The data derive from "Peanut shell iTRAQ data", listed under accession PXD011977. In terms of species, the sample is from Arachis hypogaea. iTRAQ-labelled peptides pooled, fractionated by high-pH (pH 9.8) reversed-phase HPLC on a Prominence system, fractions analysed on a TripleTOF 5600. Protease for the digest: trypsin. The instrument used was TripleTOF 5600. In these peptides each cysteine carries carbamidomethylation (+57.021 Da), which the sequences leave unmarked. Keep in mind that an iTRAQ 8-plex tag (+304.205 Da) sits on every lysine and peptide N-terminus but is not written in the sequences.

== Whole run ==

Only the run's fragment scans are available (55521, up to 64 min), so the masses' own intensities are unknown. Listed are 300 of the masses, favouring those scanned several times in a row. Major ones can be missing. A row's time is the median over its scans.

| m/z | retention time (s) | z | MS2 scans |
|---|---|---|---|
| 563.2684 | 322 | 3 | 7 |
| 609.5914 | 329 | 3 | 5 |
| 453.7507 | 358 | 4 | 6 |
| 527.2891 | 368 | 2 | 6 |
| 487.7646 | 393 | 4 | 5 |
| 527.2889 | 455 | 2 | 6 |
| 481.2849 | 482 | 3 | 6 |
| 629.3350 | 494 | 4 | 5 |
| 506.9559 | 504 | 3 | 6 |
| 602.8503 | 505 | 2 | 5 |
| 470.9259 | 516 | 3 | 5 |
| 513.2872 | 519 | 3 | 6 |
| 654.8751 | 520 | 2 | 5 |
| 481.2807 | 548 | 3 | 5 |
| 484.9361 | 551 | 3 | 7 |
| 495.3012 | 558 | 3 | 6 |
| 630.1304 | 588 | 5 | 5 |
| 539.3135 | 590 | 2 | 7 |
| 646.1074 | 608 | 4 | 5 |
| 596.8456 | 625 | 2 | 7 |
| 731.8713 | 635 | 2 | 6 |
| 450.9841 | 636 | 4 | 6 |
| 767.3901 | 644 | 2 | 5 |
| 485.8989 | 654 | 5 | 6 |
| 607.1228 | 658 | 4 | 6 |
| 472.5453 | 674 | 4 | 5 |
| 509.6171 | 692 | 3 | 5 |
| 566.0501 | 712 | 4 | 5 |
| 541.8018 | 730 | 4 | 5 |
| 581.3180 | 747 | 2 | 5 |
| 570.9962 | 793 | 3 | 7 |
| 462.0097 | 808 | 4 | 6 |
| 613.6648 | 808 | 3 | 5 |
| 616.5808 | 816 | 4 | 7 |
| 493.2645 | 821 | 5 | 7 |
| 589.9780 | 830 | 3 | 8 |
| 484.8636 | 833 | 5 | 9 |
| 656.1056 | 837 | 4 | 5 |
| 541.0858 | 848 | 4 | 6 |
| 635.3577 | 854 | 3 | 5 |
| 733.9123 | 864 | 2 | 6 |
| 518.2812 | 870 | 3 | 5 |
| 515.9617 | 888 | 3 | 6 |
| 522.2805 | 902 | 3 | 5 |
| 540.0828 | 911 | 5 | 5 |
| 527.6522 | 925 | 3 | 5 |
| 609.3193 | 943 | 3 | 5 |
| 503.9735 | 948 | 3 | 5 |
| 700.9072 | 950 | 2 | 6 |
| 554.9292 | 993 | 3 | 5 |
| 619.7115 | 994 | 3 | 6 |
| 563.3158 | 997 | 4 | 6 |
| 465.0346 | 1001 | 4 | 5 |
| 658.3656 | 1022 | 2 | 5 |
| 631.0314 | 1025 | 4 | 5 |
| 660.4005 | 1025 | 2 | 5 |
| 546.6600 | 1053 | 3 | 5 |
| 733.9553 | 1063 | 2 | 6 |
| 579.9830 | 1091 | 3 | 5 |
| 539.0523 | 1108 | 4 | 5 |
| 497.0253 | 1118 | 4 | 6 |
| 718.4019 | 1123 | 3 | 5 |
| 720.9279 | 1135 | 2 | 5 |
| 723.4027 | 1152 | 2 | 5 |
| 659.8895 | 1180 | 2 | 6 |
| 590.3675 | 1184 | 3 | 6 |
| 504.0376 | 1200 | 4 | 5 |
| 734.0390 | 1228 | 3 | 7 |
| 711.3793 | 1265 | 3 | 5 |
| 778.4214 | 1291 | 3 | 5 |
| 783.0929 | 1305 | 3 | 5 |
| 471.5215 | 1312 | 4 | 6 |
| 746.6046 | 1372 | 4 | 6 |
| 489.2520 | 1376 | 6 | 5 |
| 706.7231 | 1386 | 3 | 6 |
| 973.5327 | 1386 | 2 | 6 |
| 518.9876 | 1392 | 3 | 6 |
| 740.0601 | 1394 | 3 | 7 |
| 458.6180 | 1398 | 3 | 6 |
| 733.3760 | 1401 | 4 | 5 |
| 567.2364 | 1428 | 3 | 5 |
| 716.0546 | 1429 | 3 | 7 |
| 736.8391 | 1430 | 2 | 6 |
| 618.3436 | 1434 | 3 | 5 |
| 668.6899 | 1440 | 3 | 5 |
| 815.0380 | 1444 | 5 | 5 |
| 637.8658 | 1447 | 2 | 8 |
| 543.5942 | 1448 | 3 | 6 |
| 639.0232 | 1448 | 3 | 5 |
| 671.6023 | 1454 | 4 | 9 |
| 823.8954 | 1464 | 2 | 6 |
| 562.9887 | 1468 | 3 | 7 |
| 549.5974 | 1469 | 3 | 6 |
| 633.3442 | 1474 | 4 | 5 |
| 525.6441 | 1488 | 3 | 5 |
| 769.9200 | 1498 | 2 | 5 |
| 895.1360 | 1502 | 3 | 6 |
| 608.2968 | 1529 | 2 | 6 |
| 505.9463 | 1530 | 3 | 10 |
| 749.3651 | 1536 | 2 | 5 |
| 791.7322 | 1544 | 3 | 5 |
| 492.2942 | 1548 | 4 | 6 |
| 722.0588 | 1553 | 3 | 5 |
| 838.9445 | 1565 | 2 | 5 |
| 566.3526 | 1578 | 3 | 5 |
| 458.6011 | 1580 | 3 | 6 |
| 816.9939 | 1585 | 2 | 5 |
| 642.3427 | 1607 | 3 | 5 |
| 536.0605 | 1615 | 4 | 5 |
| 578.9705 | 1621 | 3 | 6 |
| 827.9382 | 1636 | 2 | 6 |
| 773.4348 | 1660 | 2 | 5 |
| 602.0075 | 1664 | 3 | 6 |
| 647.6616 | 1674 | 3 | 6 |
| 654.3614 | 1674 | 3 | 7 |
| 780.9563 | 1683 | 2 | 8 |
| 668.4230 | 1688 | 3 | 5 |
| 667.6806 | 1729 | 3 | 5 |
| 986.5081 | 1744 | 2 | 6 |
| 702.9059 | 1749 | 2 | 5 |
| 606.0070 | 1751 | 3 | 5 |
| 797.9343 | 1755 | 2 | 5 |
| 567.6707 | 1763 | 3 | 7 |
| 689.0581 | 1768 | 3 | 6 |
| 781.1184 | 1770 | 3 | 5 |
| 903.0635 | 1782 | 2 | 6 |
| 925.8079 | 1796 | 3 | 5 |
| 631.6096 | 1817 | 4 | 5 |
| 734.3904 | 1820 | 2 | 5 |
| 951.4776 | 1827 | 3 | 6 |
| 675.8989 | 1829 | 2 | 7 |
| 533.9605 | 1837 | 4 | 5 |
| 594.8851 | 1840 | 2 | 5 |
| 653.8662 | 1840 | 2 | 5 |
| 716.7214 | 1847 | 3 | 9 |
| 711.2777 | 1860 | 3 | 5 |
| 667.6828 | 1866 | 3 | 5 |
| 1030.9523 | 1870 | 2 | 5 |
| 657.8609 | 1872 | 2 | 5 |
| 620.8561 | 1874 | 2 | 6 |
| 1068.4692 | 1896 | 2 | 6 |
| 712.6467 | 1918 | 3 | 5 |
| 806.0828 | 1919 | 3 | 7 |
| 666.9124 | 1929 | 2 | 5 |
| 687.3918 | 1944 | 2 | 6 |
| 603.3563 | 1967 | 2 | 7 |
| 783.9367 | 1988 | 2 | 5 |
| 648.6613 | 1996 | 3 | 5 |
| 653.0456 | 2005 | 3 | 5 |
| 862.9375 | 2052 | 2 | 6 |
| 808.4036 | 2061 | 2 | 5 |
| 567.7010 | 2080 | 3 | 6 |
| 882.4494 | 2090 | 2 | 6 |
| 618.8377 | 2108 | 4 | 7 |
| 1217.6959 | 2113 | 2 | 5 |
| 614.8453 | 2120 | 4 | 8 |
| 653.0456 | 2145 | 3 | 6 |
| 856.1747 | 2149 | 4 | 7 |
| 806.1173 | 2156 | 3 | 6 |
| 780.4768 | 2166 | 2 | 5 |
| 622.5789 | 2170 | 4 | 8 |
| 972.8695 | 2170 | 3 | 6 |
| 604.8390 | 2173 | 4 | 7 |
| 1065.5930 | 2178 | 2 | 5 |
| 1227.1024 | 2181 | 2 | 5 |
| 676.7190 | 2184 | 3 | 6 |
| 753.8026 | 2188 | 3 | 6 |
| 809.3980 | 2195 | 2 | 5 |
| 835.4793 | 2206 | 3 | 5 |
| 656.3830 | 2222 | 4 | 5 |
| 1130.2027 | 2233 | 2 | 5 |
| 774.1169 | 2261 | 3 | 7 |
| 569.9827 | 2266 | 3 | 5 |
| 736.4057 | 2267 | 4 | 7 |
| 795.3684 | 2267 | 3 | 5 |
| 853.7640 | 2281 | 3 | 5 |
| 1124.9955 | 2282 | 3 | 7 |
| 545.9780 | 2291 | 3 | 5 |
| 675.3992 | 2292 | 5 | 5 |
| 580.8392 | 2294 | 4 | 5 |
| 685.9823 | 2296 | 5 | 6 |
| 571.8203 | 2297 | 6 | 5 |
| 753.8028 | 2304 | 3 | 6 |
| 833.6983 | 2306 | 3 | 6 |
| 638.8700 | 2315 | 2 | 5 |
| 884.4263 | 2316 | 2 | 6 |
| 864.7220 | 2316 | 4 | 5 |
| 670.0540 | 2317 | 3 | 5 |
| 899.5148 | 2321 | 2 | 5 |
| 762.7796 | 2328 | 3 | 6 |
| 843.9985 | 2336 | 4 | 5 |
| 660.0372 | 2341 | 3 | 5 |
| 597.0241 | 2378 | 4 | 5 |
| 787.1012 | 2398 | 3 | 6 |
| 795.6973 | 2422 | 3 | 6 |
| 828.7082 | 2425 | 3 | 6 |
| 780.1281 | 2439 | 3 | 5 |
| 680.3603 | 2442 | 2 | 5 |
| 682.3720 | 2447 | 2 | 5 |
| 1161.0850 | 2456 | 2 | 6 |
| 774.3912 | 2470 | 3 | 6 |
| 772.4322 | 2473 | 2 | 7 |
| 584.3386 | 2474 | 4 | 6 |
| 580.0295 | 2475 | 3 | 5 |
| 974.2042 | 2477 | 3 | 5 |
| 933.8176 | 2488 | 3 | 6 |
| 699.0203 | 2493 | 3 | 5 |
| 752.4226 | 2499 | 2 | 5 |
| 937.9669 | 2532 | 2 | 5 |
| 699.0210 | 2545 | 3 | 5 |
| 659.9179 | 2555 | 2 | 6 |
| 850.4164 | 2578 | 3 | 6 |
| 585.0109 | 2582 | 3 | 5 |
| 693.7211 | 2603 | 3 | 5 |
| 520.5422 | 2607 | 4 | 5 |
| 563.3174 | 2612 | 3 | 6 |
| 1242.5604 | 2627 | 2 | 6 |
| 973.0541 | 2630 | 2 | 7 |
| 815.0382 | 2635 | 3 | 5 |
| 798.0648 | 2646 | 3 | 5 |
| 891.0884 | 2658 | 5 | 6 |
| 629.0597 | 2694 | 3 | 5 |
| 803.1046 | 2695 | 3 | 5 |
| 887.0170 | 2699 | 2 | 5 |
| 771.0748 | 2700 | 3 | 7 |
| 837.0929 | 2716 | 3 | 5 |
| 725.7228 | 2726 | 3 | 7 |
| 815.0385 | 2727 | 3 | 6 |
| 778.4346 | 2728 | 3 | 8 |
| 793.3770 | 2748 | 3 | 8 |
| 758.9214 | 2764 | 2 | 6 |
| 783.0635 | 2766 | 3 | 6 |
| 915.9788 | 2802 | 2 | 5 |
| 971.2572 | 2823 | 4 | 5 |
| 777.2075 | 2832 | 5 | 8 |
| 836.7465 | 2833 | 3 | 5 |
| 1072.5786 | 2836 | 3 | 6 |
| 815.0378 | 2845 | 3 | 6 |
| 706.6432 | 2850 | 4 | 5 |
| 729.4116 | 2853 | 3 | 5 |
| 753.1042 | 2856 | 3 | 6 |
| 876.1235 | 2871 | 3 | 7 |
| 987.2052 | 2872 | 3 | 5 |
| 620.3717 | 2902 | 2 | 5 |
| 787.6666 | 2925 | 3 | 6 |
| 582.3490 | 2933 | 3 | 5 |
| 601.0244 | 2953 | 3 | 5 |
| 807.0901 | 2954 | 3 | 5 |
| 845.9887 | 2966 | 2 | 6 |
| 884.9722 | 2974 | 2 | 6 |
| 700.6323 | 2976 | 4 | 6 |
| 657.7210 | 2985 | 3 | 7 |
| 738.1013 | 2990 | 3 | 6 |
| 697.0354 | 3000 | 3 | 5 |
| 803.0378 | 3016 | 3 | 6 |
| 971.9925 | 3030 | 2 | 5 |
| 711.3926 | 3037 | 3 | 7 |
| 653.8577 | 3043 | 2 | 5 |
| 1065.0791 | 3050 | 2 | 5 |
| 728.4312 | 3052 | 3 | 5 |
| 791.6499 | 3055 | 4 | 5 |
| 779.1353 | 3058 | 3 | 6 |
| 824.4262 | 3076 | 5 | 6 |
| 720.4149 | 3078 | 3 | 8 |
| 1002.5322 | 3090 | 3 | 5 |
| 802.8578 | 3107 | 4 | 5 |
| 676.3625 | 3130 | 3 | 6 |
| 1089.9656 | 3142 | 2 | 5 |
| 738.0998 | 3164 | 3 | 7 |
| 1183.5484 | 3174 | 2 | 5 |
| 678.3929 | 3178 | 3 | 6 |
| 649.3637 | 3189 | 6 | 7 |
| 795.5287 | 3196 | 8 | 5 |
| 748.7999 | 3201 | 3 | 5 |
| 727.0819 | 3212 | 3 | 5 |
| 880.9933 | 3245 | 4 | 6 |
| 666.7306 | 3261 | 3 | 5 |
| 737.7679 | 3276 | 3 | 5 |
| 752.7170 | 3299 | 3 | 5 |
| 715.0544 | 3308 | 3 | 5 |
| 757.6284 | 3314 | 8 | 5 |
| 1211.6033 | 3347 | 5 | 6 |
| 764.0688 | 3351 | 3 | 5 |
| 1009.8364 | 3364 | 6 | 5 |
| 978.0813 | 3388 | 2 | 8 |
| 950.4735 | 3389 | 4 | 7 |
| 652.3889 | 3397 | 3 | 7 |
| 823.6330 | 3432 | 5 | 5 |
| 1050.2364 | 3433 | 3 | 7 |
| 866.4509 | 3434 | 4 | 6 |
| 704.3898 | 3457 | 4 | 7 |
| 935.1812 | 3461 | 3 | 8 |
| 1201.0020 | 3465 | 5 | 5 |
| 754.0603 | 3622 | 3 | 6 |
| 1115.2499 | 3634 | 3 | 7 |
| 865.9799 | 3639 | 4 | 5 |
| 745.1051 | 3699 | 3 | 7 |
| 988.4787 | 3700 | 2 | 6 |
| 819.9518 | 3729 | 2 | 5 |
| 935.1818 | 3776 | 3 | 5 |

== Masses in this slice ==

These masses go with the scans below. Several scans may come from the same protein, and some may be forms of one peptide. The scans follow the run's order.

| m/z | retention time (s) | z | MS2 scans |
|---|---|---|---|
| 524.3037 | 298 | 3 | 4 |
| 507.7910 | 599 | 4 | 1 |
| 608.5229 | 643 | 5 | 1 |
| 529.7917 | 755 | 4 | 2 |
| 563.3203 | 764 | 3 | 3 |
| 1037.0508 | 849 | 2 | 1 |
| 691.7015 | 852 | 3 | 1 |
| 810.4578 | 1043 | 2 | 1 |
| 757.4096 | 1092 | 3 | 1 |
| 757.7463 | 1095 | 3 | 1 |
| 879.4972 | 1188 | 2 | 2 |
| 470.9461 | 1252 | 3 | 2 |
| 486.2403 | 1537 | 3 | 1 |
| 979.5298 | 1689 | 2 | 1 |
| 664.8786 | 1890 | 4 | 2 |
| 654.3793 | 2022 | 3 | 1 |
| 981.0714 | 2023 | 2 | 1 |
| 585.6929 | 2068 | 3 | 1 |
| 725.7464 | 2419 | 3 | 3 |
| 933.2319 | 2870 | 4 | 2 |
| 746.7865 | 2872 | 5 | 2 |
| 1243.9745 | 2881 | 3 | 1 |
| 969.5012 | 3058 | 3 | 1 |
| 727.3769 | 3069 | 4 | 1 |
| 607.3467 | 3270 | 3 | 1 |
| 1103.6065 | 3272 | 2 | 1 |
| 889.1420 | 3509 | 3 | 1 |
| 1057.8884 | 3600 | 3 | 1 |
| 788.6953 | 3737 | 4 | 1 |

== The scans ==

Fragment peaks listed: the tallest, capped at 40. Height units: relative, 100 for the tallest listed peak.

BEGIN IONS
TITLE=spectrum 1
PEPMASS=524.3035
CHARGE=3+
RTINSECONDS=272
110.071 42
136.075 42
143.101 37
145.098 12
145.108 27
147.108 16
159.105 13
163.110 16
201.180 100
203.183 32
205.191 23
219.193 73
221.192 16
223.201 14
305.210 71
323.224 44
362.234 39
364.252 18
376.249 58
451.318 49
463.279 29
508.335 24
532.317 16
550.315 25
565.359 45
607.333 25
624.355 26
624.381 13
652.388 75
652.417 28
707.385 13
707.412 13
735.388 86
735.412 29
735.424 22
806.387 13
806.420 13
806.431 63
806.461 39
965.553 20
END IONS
Peak annotations:
m/z 451.318: y1
m/z 508.335: y2
m/z 565.359: y3
m/z 652.388: y4
m/z 376.249: b1
m/z 463.279: b2
m/z 550.315: b3
m/z 607.333: b4
m/z 735.388: b5
m/z 806.431: b6
m/z 305.210: whole tag
Top hit: ASSGQAISGGK
Probability correct: 0.99
Runners-up: none in contention
From: MD-2-related lipid-recognition domain-containing protein (Ahy_B03g067213, A0A445A645)

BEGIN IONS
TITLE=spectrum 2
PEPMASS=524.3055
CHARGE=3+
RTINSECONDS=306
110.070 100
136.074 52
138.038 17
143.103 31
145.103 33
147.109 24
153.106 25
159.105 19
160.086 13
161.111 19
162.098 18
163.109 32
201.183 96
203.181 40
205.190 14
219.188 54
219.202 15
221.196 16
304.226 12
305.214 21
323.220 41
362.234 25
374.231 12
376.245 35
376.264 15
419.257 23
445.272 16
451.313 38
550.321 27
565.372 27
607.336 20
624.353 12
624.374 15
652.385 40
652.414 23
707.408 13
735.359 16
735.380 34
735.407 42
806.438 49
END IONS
Same precursor as scan 1. Shared peaks include scan 1's b1, b3, b4, b6, y1, y3 and y4.
Peak annotations:
m/z 451.313: y1
m/z 565.372: y3
m/z 652.385: y4
m/z 376.245: b1
m/z 550.321: b3
m/z 607.336: b4
m/z 735.407: b5
m/z 806.438: b6
m/z 374.231: y5-H2O(2+)
m/z 445.272: b2-H2O
m/z 305.214: whole tag
Top hit: ASSGQAISGGK
Probability correct: 0.99
Runners-up: none in contention
From: MD-2-related lipid-recognition domain-containing protein (Ahy_B03g067213, A0A445A645)

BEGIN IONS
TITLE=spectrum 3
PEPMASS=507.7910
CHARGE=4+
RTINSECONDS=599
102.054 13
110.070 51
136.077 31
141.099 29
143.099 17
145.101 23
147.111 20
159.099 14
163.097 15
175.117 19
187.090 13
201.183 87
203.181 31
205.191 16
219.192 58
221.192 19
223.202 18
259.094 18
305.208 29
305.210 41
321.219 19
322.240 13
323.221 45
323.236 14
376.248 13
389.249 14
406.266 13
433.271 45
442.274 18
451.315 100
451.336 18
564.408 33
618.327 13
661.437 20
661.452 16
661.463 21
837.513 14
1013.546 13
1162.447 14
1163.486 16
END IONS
Peak annotations:
m/z 451.315: y1
m/z 564.408: y2
m/z 661.452: y3
m/z 433.271: b1
m/z 102.054: Imm-E
m/z 305.210: whole tag
Top hit: QSSASTEVTTAPLK
Probability correct: 0.90
Runners-up: none in contention
From: Eukaryotic translation initiation factor 4G (Ahy_B06g085069, A0A444YTF1)

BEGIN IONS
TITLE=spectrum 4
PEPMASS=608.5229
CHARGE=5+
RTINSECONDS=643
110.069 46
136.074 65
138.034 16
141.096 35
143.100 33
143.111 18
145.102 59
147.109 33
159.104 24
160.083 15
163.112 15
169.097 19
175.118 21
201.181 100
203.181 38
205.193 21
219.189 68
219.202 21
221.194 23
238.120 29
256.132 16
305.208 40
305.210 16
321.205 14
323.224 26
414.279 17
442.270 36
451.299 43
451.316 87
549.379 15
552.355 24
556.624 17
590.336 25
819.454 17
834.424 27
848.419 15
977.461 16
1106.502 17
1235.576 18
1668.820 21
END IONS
Peak annotations:
m/z 451.316: y1
m/z 442.270: b1
m/z 848.419: b5
m/z 977.461: b6
m/z 1106.502: b7
m/z 834.424: b9(2+)
m/z 556.624: b9(3+)
m/z 414.279: a1
m/z 110.069: Imm-H
m/z 136.074: Imm-Y
m/z 305.210: whole tag
Top hit: HFDGSEEEKPASYVSTNTK
Probability correct: 0.90
Runners-up: none in contention
From: UDP-glucose 4,6-dehydratase (Ahy_A07g037085, A0A445CHU1)

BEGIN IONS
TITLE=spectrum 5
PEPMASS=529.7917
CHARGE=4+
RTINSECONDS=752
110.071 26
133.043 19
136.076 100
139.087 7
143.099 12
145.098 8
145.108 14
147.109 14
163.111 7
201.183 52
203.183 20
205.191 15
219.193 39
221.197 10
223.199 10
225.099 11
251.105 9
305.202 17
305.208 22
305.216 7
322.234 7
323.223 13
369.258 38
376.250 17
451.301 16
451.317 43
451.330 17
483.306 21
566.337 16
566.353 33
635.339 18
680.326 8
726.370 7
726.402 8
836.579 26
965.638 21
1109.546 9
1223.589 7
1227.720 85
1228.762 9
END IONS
Peak annotations:
m/z 451.317: y1
m/z 566.353: y2
m/z 726.370: y3
m/z 369.258: b1(2+)
m/z 836.579: b2
m/z 965.638: b3
m/z 483.306: b3(2+)
m/z 1227.720: b5
m/z 133.043: Imm-C(cam)
m/z 136.076: Imm-Y
Top hit: KVEFDYCDK
Probability correct: 0.99
Runners-up: none in contention
From: MD-2-related lipid-recognition domain-containing protein (Ahy_B03g067213, A0A445A645)

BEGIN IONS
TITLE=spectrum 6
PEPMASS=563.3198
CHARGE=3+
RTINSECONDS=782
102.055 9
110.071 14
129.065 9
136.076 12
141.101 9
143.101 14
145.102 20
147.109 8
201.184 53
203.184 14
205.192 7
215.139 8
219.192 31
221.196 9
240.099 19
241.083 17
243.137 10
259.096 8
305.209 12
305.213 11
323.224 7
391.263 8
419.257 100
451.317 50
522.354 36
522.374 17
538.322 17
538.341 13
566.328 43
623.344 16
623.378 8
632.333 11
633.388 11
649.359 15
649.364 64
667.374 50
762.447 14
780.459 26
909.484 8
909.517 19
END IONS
Peak annotations:
m/z 451.317: y1
m/z 522.354: y2
m/z 419.257: b1
m/z 566.328: b2
m/z 667.374: b3
m/z 780.459: b4
m/z 633.388: y3-NH3
m/z 649.359: b3-H2O
m/z 762.447: b4-H2O
m/z 391.263: a1
m/z 538.322: a2
m/z 215.139: internal-TL
m/z 243.137: internal-LE
m/z 102.055: Imm-E
m/z 305.213: whole tag
Top hit: NFTLEEQAK
Probability correct: 0.99
Runners-up: none in contention
From: UDP-glucose 4,6-dehydratase (Ahy_A07g037085, A0A445CHU1)

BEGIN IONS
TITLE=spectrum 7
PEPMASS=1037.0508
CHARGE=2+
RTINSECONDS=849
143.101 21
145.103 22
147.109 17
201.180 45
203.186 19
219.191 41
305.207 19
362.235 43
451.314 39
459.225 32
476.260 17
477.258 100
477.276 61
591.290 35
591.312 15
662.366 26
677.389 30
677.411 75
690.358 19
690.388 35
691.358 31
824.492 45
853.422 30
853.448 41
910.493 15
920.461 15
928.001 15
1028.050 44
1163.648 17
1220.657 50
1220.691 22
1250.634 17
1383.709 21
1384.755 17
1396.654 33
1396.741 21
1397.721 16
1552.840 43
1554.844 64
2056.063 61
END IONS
Peak annotations:
m/z 451.314: y1
m/z 677.411: y3
m/z 824.492: y4
m/z 1163.648: y7
m/z 1220.657: y8
m/z 1383.709: y9
m/z 362.235: b1
m/z 477.258: b2
m/z 591.312: b3
m/z 853.448: b5
m/z 1396.654: b10
m/z 1028.050: parent-H2O(2+)
Top hit: GN[Deamidated]NVYGPNQFPEK
Probability correct: 0.95
Runners-up: none in contention
From: UDP-glucose 4,6-dehydratase (Ahy_A07g037085, A0A445CHU1)

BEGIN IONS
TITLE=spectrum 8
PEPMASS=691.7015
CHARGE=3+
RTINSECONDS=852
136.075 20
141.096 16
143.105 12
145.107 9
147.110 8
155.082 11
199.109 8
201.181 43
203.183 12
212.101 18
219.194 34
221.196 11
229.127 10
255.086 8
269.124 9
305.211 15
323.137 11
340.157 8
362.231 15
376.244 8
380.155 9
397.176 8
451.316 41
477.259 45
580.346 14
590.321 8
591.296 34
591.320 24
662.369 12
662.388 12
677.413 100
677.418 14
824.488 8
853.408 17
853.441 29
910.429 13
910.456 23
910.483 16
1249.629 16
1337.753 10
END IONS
Same neutral mass as scan 7, at another charge and at about the same time. Recurring here: that scan's b1, b2, b5, y1, y3 and y4.
Peak annotations:
m/z 451.316: y1
m/z 677.413: y3
m/z 824.488: y4
m/z 362.231: b1
m/z 477.259: b2
m/z 591.296: b3
m/z 853.441: b5
m/z 910.456: b6
m/z 1249.629: b9
m/z 155.082: internal-GP
m/z 212.101: internal-PN
m/z 269.124: internal-GPN
m/z 136.075: Imm-Y
m/z 305.211: whole tag
Top hit: GN[Deamidated]NVYGPNQFPEK
Probability correct: 0.95
Runners-up: none in contention
From: UDP-glucose 4,6-dehydratase (Ahy_A07g037085, A0A445CHU1)

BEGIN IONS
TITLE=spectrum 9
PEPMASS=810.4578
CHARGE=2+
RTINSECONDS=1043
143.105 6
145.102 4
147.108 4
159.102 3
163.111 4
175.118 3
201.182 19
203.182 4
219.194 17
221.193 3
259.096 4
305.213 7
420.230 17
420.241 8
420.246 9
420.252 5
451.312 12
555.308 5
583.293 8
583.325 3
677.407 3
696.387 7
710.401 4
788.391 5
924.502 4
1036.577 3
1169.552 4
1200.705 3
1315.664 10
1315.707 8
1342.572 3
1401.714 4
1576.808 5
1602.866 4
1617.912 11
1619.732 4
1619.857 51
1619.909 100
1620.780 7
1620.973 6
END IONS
Peak annotations:
m/z 451.312: y1
m/z 924.502: y5
m/z 420.241: b1
m/z 583.293: b2
m/z 696.387: b3
m/z 1169.552: b7
m/z 555.308: a2
m/z 305.213: whole tag
Top hit: DYIDPNFK
Probability correct: 0.90
Runners-up: none in contention
From: UDP-glucose 4,6-dehydratase (Ahy_A07g037085, A0A445CHU1)

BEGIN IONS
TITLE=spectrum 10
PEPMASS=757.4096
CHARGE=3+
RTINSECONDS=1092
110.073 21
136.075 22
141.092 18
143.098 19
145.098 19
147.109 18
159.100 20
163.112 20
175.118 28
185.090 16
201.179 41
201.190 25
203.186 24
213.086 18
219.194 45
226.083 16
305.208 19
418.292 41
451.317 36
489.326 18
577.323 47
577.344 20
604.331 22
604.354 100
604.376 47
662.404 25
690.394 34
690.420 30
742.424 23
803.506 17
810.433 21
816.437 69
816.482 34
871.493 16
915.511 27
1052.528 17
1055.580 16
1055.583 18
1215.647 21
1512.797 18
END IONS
Peak annotations:
m/z 451.317: y1
m/z 871.493: y4
m/z 1055.580: y6
m/z 418.292: b1
m/z 489.326: b2
m/z 604.354: b3
m/z 816.437: b5
m/z 915.511: b6
m/z 1215.647: b9
m/z 136.075: Imm-Y
Top hit: LADPDVVSNPSEYQK
Probability correct: 0.99
Runners-up: none in contention
From: Prokaryotic-type class I peptide chain release factors domain-containing protein (Ahy_B06g080516, A0A444YIB1)

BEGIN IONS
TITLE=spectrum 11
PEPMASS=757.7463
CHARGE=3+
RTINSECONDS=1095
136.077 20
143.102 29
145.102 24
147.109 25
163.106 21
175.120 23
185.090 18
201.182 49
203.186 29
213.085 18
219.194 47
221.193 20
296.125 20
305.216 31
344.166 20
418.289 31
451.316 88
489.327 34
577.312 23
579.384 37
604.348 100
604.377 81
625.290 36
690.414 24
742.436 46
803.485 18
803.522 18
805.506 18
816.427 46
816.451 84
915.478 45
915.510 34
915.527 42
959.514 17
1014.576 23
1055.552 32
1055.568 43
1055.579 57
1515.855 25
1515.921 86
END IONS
Peak annotations:
m/z 451.316: y1
m/z 579.384: y2
m/z 742.436: y3
m/z 1055.568: y6
m/z 418.289: b1
m/z 489.327: b2
m/z 816.451: b5
m/z 915.510: b6
m/z 1014.576: b7
m/z 136.077: Imm-Y
Top hit: LADPDVVSNPSEYQK with an M+1 precursor
Probability correct: 0.95
Runners-up: none in contention
From: Prokaryotic-type class I peptide chain release factors domain-containing protein (Ahy_B06g080516, A0A444YIB1)

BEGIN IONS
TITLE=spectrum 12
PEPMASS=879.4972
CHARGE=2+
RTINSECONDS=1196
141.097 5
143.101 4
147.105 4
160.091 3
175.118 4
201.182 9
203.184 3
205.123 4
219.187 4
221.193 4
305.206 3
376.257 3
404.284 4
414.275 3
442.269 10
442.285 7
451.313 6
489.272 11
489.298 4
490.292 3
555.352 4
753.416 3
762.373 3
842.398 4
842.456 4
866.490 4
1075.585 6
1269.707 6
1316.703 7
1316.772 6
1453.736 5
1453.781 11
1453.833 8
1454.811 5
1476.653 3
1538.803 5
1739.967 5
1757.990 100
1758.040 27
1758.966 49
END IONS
Peak annotations:
m/z 175.118: y1
m/z 489.272: y5
m/z 762.373: y8
m/z 1075.585: y11
m/z 1316.703: y13
m/z 442.269: b1
m/z 555.352: b2
m/z 1269.707: b9
m/z 753.416: b4-NH3
m/z 866.490: b5-NH3
m/z 414.275: a1
Top hit: HLQSILSADGGLSR
Probability correct: 0.90
Runners-up: none in contention
From: glycine--tRNA ligase (Ahy_A04g017085, A0A445D9W9)

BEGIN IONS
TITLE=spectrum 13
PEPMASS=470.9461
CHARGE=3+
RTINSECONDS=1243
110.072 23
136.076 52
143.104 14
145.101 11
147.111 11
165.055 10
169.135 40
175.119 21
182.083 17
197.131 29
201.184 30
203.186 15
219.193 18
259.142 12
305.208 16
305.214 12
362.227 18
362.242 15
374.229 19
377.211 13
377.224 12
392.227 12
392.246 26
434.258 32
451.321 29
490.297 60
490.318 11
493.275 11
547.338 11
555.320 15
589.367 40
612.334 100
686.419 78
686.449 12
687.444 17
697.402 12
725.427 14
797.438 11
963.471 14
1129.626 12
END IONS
Peak annotations:
m/z 175.119: y1
m/z 377.211: y3
m/z 490.297: y4
m/z 589.367: y5
m/z 686.419: y6
m/z 392.246: b1
m/z 612.334: b3
m/z 725.427: b4
m/z 259.142: y2-NH3
m/z 136.076: Imm-Y
m/z 305.214: whole tag
Top hit: SYGLPVITTR
Probability correct: 0.99
Runners-up: none in contention
From: UDP-glucose 4,6-dehydratase (Ahy_A07g037085, A0A445CHU1)

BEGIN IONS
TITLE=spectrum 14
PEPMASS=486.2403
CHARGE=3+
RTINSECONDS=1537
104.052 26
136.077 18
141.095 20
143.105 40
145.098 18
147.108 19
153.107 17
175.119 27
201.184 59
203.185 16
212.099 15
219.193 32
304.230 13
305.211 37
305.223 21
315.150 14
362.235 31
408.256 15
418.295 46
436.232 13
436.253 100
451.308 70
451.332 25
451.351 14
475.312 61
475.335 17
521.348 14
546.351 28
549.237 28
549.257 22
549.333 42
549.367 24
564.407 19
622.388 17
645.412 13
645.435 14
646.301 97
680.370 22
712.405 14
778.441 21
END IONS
Peak annotations:
m/z 175.119: y1
m/z 549.237: y5
m/z 646.301: y6
m/z 436.253: b1
m/z 549.333: b2
m/z 680.370: b3
m/z 408.256: a1
m/z 521.348: a2
m/z 104.052: Imm-M
m/z 305.211: whole tag
Top hit: MLMMPGGMER
Probability correct: 0.99
Runners-up: none in contention
From: UDP-glucose 4,6-dehydratase (Ahy_A07g037085, A0A445CHU1)

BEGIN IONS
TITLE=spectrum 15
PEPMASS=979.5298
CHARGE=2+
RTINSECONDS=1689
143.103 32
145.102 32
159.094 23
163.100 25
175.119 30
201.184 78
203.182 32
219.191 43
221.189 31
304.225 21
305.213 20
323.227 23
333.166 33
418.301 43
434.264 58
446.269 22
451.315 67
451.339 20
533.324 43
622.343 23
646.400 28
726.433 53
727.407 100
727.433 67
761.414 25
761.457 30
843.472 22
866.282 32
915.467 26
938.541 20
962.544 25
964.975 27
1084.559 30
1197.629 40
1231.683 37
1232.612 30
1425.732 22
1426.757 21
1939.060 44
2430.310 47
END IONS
Peak annotations:
m/z 175.119: y1
m/z 726.433: y7
m/z 1084.559: y10
m/z 1197.629: y11
m/z 1425.732: y13
m/z 533.324: b2
m/z 646.400: b3
m/z 1232.612: b8
m/z 305.213: whole tag
Top hit: EVIDINQ[Deamidated]DPLGVQGR
Probability correct: 0.30
Runners-up: EVIDIN[Deamidated]QDPLGVQGR [0.25]; EVIDINQDPLGVQ[Deamidated]GR [0.05]; something else [0.40]
Same sequence; the site is what is uncertain.
From: Alpha-galactosidase (Ahy_A10g048738, A0A445B5X3), if the peptide is right

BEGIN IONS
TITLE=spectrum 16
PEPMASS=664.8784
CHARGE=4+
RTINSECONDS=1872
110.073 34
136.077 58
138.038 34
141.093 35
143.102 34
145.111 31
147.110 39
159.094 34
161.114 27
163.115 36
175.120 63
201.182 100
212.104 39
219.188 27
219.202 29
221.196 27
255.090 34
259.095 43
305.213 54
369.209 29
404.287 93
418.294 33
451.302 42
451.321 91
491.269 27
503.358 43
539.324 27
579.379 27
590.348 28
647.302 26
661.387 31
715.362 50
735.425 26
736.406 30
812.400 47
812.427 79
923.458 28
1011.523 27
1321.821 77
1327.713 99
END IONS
Peak annotations:
m/z 175.120: y1
m/z 715.362: y6
m/z 812.400: y7
m/z 1011.523: y9
m/z 404.287: b1
m/z 661.387: b3
m/z 1321.821: b6
m/z 923.458: y8-NH3
m/z 159.094: Imm-W
m/z 305.213: whole tag
Top hit: VWAIDKPNIAQPPAGWER
Probability correct: 0.90
Runners-up: none in contention
From: MBD domain-containing protein (Ahy_A05g023386, A0A445D358)

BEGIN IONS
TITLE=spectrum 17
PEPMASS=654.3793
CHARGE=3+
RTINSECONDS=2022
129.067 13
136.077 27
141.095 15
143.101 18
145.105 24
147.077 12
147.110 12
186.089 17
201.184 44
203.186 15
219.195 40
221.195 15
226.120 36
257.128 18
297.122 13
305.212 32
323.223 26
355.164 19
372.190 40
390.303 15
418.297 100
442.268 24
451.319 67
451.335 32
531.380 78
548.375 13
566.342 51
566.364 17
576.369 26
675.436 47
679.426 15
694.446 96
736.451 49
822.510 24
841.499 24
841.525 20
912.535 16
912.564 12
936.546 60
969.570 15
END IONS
Peak annotations:
m/z 451.319: y1
m/z 566.342: y2
m/z 679.426: y3
m/z 736.451: y4
m/z 418.297: b1
m/z 531.380: b2
m/z 694.446: b3
m/z 841.525: b4
m/z 969.570: b6
m/z 390.303: a1
m/z 129.067: internal-AG
m/z 186.089: internal-GQ
m/z 136.077: Imm-Y
m/z 305.212: whole tag
Top hit: LIYFAGQQGLDK
Probability correct: 0.99
Runners-up: none in contention
From: DSBA-like thioredoxin domain-containing protein (Ahy_A04g017460, A0A445DB42)
Likely co-fragmented peptide: LSAVFNPQQ [z=2] - y1 147.077, y3 372.190, b3 576.369, b4 675.436, b6 936.546

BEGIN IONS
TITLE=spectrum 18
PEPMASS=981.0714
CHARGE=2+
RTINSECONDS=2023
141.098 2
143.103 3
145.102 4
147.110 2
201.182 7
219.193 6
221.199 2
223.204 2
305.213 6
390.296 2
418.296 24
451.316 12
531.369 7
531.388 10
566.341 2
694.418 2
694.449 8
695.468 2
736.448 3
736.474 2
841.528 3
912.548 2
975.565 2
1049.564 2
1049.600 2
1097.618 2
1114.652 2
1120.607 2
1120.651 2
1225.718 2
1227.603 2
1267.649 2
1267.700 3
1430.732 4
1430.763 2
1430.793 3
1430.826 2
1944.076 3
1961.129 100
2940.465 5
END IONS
The same neutral mass as scan 17, in a different charge state and at about the same time. The peaks in common include that scan's b1, b2, b3, b4, y1, y2 and y4.
Peak annotations:
m/z 451.316: y1
m/z 566.341: y2
m/z 736.448: y4
m/z 1049.600: y7
m/z 1120.607: y8
m/z 1267.700: y9
m/z 1430.763: y10
m/z 418.296: b1
m/z 531.388: b2
m/z 694.449: b3
m/z 841.528: b4
m/z 912.548: b5
m/z 1097.618: b7
m/z 390.296: a1
m/z 1961.129: parent
m/z 305.213: whole tag
Top hit: LIYFAGQQGLDK
Probability correct: 0.99
Runners-up: none in contention
From: DSBA-like thioredoxin domain-containing protein (Ahy_A04g017460, A0A445DB42)

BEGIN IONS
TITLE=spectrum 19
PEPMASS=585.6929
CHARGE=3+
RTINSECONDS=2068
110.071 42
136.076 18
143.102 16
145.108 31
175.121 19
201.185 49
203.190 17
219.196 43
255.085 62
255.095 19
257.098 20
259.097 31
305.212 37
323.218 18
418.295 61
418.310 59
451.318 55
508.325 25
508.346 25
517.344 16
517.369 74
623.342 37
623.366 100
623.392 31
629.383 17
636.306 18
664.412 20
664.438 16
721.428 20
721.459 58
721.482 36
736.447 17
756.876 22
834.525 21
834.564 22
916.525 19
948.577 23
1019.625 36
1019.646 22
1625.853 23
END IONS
Peak annotations:
m/z 451.318: y1
m/z 508.346: y2
m/z 623.366: y3
m/z 736.447: y4
m/z 418.295: b1
m/z 517.369: b2
m/z 664.438: b3
m/z 721.459: b4
m/z 834.525: b5
m/z 948.577: b6
m/z 1019.625: b7
m/z 305.212: whole tag
Top hit: IVFGLNALN[Deamidated]GK
Probability correct: 0.99
Runners-up: none in contention
From: Heparanase-like protein (Ahy_A03g013414, A0A445DVD3)

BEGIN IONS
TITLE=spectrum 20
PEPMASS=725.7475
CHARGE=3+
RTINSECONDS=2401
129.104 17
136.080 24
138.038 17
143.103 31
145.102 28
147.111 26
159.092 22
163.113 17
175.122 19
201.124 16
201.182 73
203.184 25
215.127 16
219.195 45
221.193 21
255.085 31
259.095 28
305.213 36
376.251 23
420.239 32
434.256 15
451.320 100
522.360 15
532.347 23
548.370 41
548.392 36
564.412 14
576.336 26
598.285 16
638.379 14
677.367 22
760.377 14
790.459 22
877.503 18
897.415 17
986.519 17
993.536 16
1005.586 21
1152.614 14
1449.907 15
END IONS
Peak annotations:
m/z 451.320: y1
m/z 548.370: y2
m/z 420.239: b1
m/z 576.336: b3
m/z 677.367: b4
m/z 790.459: b5
m/z 877.503: b6
m/z 1152.614: b8
m/z 1005.586: y6-H2O
m/z 305.213: whole tag
Top hit: DGVTLSQFSFQIPK
Probability correct: 0.99
Runners-up: none in contention
From: MBD domain-containing protein (Ahy_A05g023386, A0A445D358)

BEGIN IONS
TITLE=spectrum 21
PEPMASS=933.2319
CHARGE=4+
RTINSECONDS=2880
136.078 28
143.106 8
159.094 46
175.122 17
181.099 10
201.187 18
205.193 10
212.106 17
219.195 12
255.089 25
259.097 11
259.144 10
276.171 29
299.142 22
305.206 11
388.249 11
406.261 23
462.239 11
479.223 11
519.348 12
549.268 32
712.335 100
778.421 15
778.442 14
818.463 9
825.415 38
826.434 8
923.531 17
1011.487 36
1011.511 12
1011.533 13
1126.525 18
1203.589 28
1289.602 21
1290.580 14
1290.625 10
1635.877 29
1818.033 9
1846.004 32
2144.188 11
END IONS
Peak annotations:
m/z 175.122: y1
m/z 276.171: y2
m/z 462.239: y4
m/z 549.268: y5
m/z 712.335: y6
m/z 825.415: y7
m/z 1011.487: y8
m/z 1126.525: y9
m/z 1289.602: y10
m/z 406.261: b1
m/z 519.348: b2
m/z 778.421: b5
m/z 1203.589: b8
m/z 1635.877: b9
m/z 818.463: b9(2+)
m/z 1846.004: b11
m/z 923.531: b11(2+)
m/z 2144.188: b14
m/z 259.144: y2-NH3
m/z 1818.033: a11
m/z 212.106: internal-PN
m/z 136.078: Imm-Y
m/z 159.094: Imm-W
Top hit: TIGSDYFDKPLPNSPTVYDWLYSGETR
Probability correct: 0.99
Runners-up: none in contention
From: Auxin-repressed protein (Ahy_A03g011537, A0A445DR17)

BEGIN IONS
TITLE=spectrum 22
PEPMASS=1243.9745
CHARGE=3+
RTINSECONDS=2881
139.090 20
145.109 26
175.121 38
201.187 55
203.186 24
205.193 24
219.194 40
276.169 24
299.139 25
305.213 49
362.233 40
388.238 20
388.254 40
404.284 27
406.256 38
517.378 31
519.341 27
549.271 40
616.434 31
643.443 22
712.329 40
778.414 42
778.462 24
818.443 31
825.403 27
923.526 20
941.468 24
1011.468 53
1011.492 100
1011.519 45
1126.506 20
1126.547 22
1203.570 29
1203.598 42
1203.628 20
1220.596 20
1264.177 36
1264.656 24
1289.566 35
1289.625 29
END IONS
The same neutral mass as scan 21, at another charge and at about the same time. The peaks in common include that scan's b11(2+), y1, y2, y5, y6, y7, y8 and y9.
Peak annotations:
m/z 175.121: y1
m/z 276.169: y2
m/z 549.271: y5
m/z 712.329: y6
m/z 825.403: y7
m/z 1011.492: y8
m/z 1126.506: y9
m/z 1289.566: y10
m/z 1264.177: y19(2+)
m/z 406.256: b1
m/z 519.341: b2
m/z 778.414: b5
m/z 1203.570: b8
m/z 818.443: b9(2+)
m/z 923.526: b11(2+)
m/z 643.443: internal-KPL
m/z 305.213: whole tag
Top hit: TIGSDYFDKPLPNSPTVYDWLYSGETR
Probability correct: 0.99
Runners-up: none in contention
From: Auxin-repressed protein (Ahy_A03g011537, A0A445DR17)

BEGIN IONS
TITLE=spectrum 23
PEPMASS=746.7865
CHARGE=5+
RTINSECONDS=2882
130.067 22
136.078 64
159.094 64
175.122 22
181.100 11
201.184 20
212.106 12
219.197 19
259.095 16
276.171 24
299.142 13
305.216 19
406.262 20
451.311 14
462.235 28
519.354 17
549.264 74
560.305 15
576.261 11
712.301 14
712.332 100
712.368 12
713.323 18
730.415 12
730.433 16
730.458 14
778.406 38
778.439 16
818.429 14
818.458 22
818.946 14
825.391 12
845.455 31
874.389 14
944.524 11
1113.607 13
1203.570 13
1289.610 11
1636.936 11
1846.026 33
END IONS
Same neutral mass as scan 21, at another charge and at about the same time. Shared peaks include that scan's b9(2+), b11, y1, y2, y4, y5, y6 and y10.
Peak annotations:
m/z 175.122: y1
m/z 276.171: y2
m/z 462.235: y4
m/z 549.264: y5
m/z 712.332: y6
m/z 1289.610: y10
m/z 406.262: b1
m/z 519.354: b2
m/z 778.439: b5
m/z 1203.570: b8
m/z 818.458: b9(2+)
m/z 1846.026: b11
m/z 212.106: internal-PN
m/z 136.078: Imm-Y
m/z 159.094: Imm-W
m/z 305.216: whole tag
Top hit: TIGSDYFDKPLPNSPTVYDWLYSGETR
Probability correct: 0.90
Runners-up: none in contention
From: Auxin-repressed protein (Ahy_A03g011537, A0A445DR17)

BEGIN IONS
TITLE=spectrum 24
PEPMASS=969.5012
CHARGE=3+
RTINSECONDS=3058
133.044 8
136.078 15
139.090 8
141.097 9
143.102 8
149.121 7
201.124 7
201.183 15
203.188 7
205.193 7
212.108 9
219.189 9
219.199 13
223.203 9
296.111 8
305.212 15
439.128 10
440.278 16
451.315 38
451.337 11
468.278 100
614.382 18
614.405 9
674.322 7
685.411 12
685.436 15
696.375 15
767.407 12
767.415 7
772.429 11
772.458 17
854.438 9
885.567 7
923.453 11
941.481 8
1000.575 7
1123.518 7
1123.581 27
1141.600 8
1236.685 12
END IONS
Peak annotations:
m/z 451.315: y1
m/z 614.382: y2
m/z 685.411: y3
m/z 772.458: y4
m/z 1000.575: y6
m/z 468.278: b1
m/z 696.375: b3
m/z 767.407: b4
m/z 854.438: b5
m/z 941.481: b6
m/z 1141.600: b8
m/z 923.453: b6-H2O
m/z 1123.581: b8-H2O
m/z 1236.685: b9-H2O
m/z 440.278: a1
m/z 201.124: internal-SL
m/z 439.128: internal-CYD
m/z 133.044: Imm-C(cam)
m/z 136.078: Imm-Y
m/z 305.212: whole tag
Top hit: YPMASSLSILDTCYDLSAYK
Probability correct: 0.99
Runners-up: none in contention
From: Peptidase A1 domain-containing protein (Ahy_A01g004687, A0A445EWU3)

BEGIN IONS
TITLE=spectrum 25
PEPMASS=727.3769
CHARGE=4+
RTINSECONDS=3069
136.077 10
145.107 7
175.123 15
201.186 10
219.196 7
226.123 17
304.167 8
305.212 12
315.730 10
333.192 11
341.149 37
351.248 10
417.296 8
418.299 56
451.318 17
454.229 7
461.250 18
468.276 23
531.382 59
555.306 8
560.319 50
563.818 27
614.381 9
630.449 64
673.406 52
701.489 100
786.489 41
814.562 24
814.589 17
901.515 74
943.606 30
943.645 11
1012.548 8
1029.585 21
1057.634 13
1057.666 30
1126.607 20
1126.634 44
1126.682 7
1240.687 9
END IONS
Same neutral mass as scan 24, in a different charge state and at about the same time. The peaks in common include that scan's b1, y1 and y2.
Peak annotations:
m/z 451.318: y1
m/z 614.381: y2
m/z 468.276: b1
m/z 136.077: Imm-Y
m/z 305.212: whole tag
Top hit: YPMASSLSILDTCYDLSAYK
Probability correct: 0.60
Runners-up: something else [0.40]
From: Peptidase A1 domain-containing protein (Ahy_A01g004687, A0A445EWU3), if the peptide is right

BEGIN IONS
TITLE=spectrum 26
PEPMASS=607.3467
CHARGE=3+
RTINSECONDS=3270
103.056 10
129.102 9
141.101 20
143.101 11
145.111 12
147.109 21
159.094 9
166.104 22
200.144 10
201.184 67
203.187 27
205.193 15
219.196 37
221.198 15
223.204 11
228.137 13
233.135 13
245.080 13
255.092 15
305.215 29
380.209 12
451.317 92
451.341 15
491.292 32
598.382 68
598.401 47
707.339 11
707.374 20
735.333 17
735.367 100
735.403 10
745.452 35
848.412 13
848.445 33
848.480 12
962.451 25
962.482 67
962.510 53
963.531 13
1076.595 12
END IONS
Peak annotations:
m/z 451.317: y1
m/z 598.382: y2
m/z 745.452: y3
m/z 491.292: b1
m/z 735.367: b3
m/z 848.445: b4
m/z 962.482: b5
m/z 707.374: a3
m/z 159.094: Imm-W
Top hit: WDELNIFFK
Probability correct: 0.99
Runners-up: none in contention
From: Heparanase-like protein (Ahy_A03g013414, A0A445DVD3)

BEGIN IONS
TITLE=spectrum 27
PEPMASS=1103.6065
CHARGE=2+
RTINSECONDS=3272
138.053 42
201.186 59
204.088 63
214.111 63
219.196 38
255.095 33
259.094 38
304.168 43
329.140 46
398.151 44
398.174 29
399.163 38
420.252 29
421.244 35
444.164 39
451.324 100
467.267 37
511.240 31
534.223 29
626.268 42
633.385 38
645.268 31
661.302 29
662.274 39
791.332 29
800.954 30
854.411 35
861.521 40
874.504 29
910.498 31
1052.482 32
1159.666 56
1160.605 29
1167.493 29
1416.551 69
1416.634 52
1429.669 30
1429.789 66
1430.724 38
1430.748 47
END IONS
Peak annotations: nothing assigned
Top hit: unassigned

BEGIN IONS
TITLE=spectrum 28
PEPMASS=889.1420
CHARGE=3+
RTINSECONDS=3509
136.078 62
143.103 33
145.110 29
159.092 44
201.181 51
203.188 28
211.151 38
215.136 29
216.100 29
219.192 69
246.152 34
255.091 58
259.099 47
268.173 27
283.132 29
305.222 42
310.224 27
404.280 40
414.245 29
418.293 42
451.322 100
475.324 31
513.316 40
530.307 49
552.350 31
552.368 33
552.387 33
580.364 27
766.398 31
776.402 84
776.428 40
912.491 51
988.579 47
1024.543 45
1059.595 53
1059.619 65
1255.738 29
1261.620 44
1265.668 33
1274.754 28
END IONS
Peak annotations:
m/z 451.322: y1
m/z 552.368: y2
m/z 912.491: y5
m/z 1261.620: y8
m/z 475.324: b2
m/z 776.402: b5
m/z 988.579: b7
m/z 1059.595: b8
m/z 268.173: y2-NH3(2+)
m/z 1255.738: b10-H2O
m/z 159.092: Imm-W
Top hit: AVEGDIVAITMDSFSSWTK
Probability correct: 0.90
Runners-up: none in contention
From: DIS3-like exonuclease 2 (Ahy_A07g033646, A0A445C9W8)

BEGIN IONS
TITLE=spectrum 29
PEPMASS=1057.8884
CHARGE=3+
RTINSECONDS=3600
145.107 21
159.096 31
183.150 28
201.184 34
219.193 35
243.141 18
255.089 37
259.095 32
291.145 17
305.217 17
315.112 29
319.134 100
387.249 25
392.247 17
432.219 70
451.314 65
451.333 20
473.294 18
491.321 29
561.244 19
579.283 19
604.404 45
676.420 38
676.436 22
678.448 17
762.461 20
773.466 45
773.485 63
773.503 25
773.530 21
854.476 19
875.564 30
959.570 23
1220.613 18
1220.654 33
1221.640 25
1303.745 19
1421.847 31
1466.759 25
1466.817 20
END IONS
Peak annotations:
m/z 451.314: y1
m/z 676.436: y3
m/z 773.485: y4
m/z 387.249: y4(2+)
m/z 959.570: y5
m/z 392.247: b1
m/z 491.321: b2
m/z 604.404: b3
m/z 762.461: b5
m/z 875.564: b6
m/z 1220.613: b9
m/z 1466.759: b11
m/z 473.294: b2-H2O
m/z 159.096: Imm-W
m/z 305.217: whole tag
Top hit: SVIGTIDDDFVCATLDWWPPQK
Probability correct: 0.99
Runners-up: none in contention
From: Heparanase-like protein (Ahy_A03g013414, A0A445DVD3)

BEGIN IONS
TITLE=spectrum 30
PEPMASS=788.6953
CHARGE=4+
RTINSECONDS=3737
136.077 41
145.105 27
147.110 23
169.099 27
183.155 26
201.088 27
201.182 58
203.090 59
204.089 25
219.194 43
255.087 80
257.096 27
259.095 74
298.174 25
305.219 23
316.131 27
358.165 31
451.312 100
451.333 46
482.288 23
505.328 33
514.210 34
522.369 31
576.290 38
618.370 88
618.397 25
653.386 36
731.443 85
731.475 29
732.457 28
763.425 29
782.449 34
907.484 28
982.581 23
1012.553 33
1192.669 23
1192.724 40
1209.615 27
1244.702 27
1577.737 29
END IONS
Peak annotations:
m/z 451.312: y1
m/z 653.386: y3
m/z 782.449: y4
m/z 1192.669: y8
m/z 618.370: b3
m/z 731.443: b4
m/z 505.328: y2-NH3
m/z 1012.553: b7-NH3
m/z 298.174: internal-PIS
Top hit: VVDIPNSM[Oxidation]TVLDELLPISIEMAK
Probability correct: 0.90
Runners-up: none in contention
From: a variant or close relative of UDP-glucose 4,6-dehydratase (Ahy_A07g037085, A0A445CHU1)

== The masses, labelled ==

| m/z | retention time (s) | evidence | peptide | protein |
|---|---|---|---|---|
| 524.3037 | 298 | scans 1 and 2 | ASSGQAISGGK | MD-2-related lipid-recognition domain-containing protein (A0A445A645) |
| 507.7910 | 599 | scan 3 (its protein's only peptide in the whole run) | QSSASTEVTTAPLK | Eukaryotic translation initiation factor 4G (A0A444YTF1) (rests on one peptide) |
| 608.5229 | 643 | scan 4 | HFDGSEEEKPASYVSTNTK | UDP-glucose 4,6-dehydratase (A0A445CHU1) |
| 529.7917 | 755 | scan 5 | KVEFDYCDK | MD-2-related lipid-recognition domain-containing protein (A0A445A645) |
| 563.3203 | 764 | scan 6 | NFTLEEQAK | UDP-glucose 4,6-dehydratase (A0A445CHU1) |
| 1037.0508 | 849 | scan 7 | GN[Deamidated]NVYGPNQFPEK | UDP-glucose 4,6-dehydratase (A0A445CHU1) |
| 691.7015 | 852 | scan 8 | GN[Deamidated]NVYGPNQFPEK | UDP-glucose 4,6-dehydratase (A0A445CHU1) |
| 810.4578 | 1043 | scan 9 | DYIDPNFK | UDP-glucose 4,6-dehydratase (A0A445CHU1) |
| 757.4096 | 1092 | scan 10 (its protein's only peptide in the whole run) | LADPDVVSNPSEYQK | Prokaryotic-type class I peptide chain release factors domain-containing protein (A0A444YIB1) (rests on one peptide) |
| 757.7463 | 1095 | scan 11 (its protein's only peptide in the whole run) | LADPDVVSNPSEYQK with an M+1 precursor | Prokaryotic-type class I peptide chain release factors domain-containing protein (A0A444YIB1) (rests on one peptide) |
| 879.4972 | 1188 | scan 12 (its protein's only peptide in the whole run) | HLQSILSADGGLSR | glycine--tRNA ligase (A0A445D9W9) (rests on one peptide) |
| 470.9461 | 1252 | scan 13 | SYGLPVITTR | UDP-glucose 4,6-dehydratase (A0A445CHU1) |
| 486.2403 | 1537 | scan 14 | MLMMPGGMER | UDP-glucose 4,6-dehydratase (A0A445CHU1) |
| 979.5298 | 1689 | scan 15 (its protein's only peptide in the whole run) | EVIDINQ[Deamidated]DPLGVQGR (only a guess) | Alpha-galactosidase (A0A445B5X3), if the peptide is right (rests on one peptide) |
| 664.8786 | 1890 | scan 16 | VWAIDKPNIAQPPAGWER | MBD domain-containing protein (A0A445D358) |
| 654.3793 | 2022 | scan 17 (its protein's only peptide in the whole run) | LIYFAGQQGLDK | DSBA-like thioredoxin domain-containing protein (A0A445DB42) (rests on one peptide) |
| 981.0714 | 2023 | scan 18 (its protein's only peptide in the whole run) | LIYFAGQQGLDK | DSBA-like thioredoxin domain-containing protein (A0A445DB42) (rests on one peptide) |
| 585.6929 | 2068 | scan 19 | IVFGLNALN[Deamidated]GK | Heparanase-like protein (A0A445DVD3) |
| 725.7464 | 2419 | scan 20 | DGVTLSQFSFQIPK | MBD domain-containing protein (A0A445D358) |
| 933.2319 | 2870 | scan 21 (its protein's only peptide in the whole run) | TIGSDYFDKPLPNSPTVYDWLYSGETR | Auxin-repressed protein (A0A445DR17) (rests on one peptide) |
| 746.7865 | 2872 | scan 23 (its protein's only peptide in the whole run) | TIGSDYFDKPLPNSPTVYDWLYSGETR | Auxin-repressed protein (A0A445DR17) (rests on one peptide) |
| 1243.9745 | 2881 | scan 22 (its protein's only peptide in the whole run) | TIGSDYFDKPLPNSPTVYDWLYSGETR | Auxin-repressed protein (A0A445DR17) (rests on one peptide) |
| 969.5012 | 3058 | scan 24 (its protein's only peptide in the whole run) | YPMASSLSILDTCYDLSAYK | Peptidase A1 domain-containing protein (A0A445EWU3) (rests on one peptide) |
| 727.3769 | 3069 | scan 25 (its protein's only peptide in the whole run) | YPMASSLSILDTCYDLSAYK (uncertain) | Peptidase A1 domain-containing protein (A0A445EWU3), if the peptide is right (rests on one peptide) |
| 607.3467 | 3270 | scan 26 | WDELNIFFK | Heparanase-like protein (A0A445DVD3) |
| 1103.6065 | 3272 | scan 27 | not assigned | - |
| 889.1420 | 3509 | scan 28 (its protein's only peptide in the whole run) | AVEGDIVAITMDSFSSWTK | DIS3-like exonuclease 2 (A0A445C9W8) (rests on one peptide) |
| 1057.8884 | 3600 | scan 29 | SVIGTIDDDFVCATLDWWPPQK | Heparanase-like protein (A0A445DVD3) |
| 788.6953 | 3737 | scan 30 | VVDIPNSM[Oxidation]TVLDELLPISIEMAK | a variant or close relative of UDP-glucose 4,6-dehydratase (A0A445CHU1) |

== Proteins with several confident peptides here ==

- Scans 1, 2 and 5: 2 peptides of MD-2-related lipid-recognition domain-containing protein (Ahy_B03g067213, A0A445A645). These scans cover residues 25-33 and 63-73 of its 155 residues.
- Scans 4, 6, 7, 8, 9, 13, 14 and 30: 7 peptides of UDP-glucose 4,6-dehydratase (Ahy_A07g037085, A0A445CHU1) or of its close relatives.
- Scans 16 and 20: 2 peptides of MBD domain-containing protein (Ahy_A05g023386, A0A445D358). These scans cover residues 184-201 and 245-258 of its 362 residues.
- Scans 19, 26 and 29: 3 peptides of Heparanase-like protein (Ahy_A03g013414, A0A445DVD3). These scans cover residues 40-61, 140-148 and 154-164 of its 534 residues.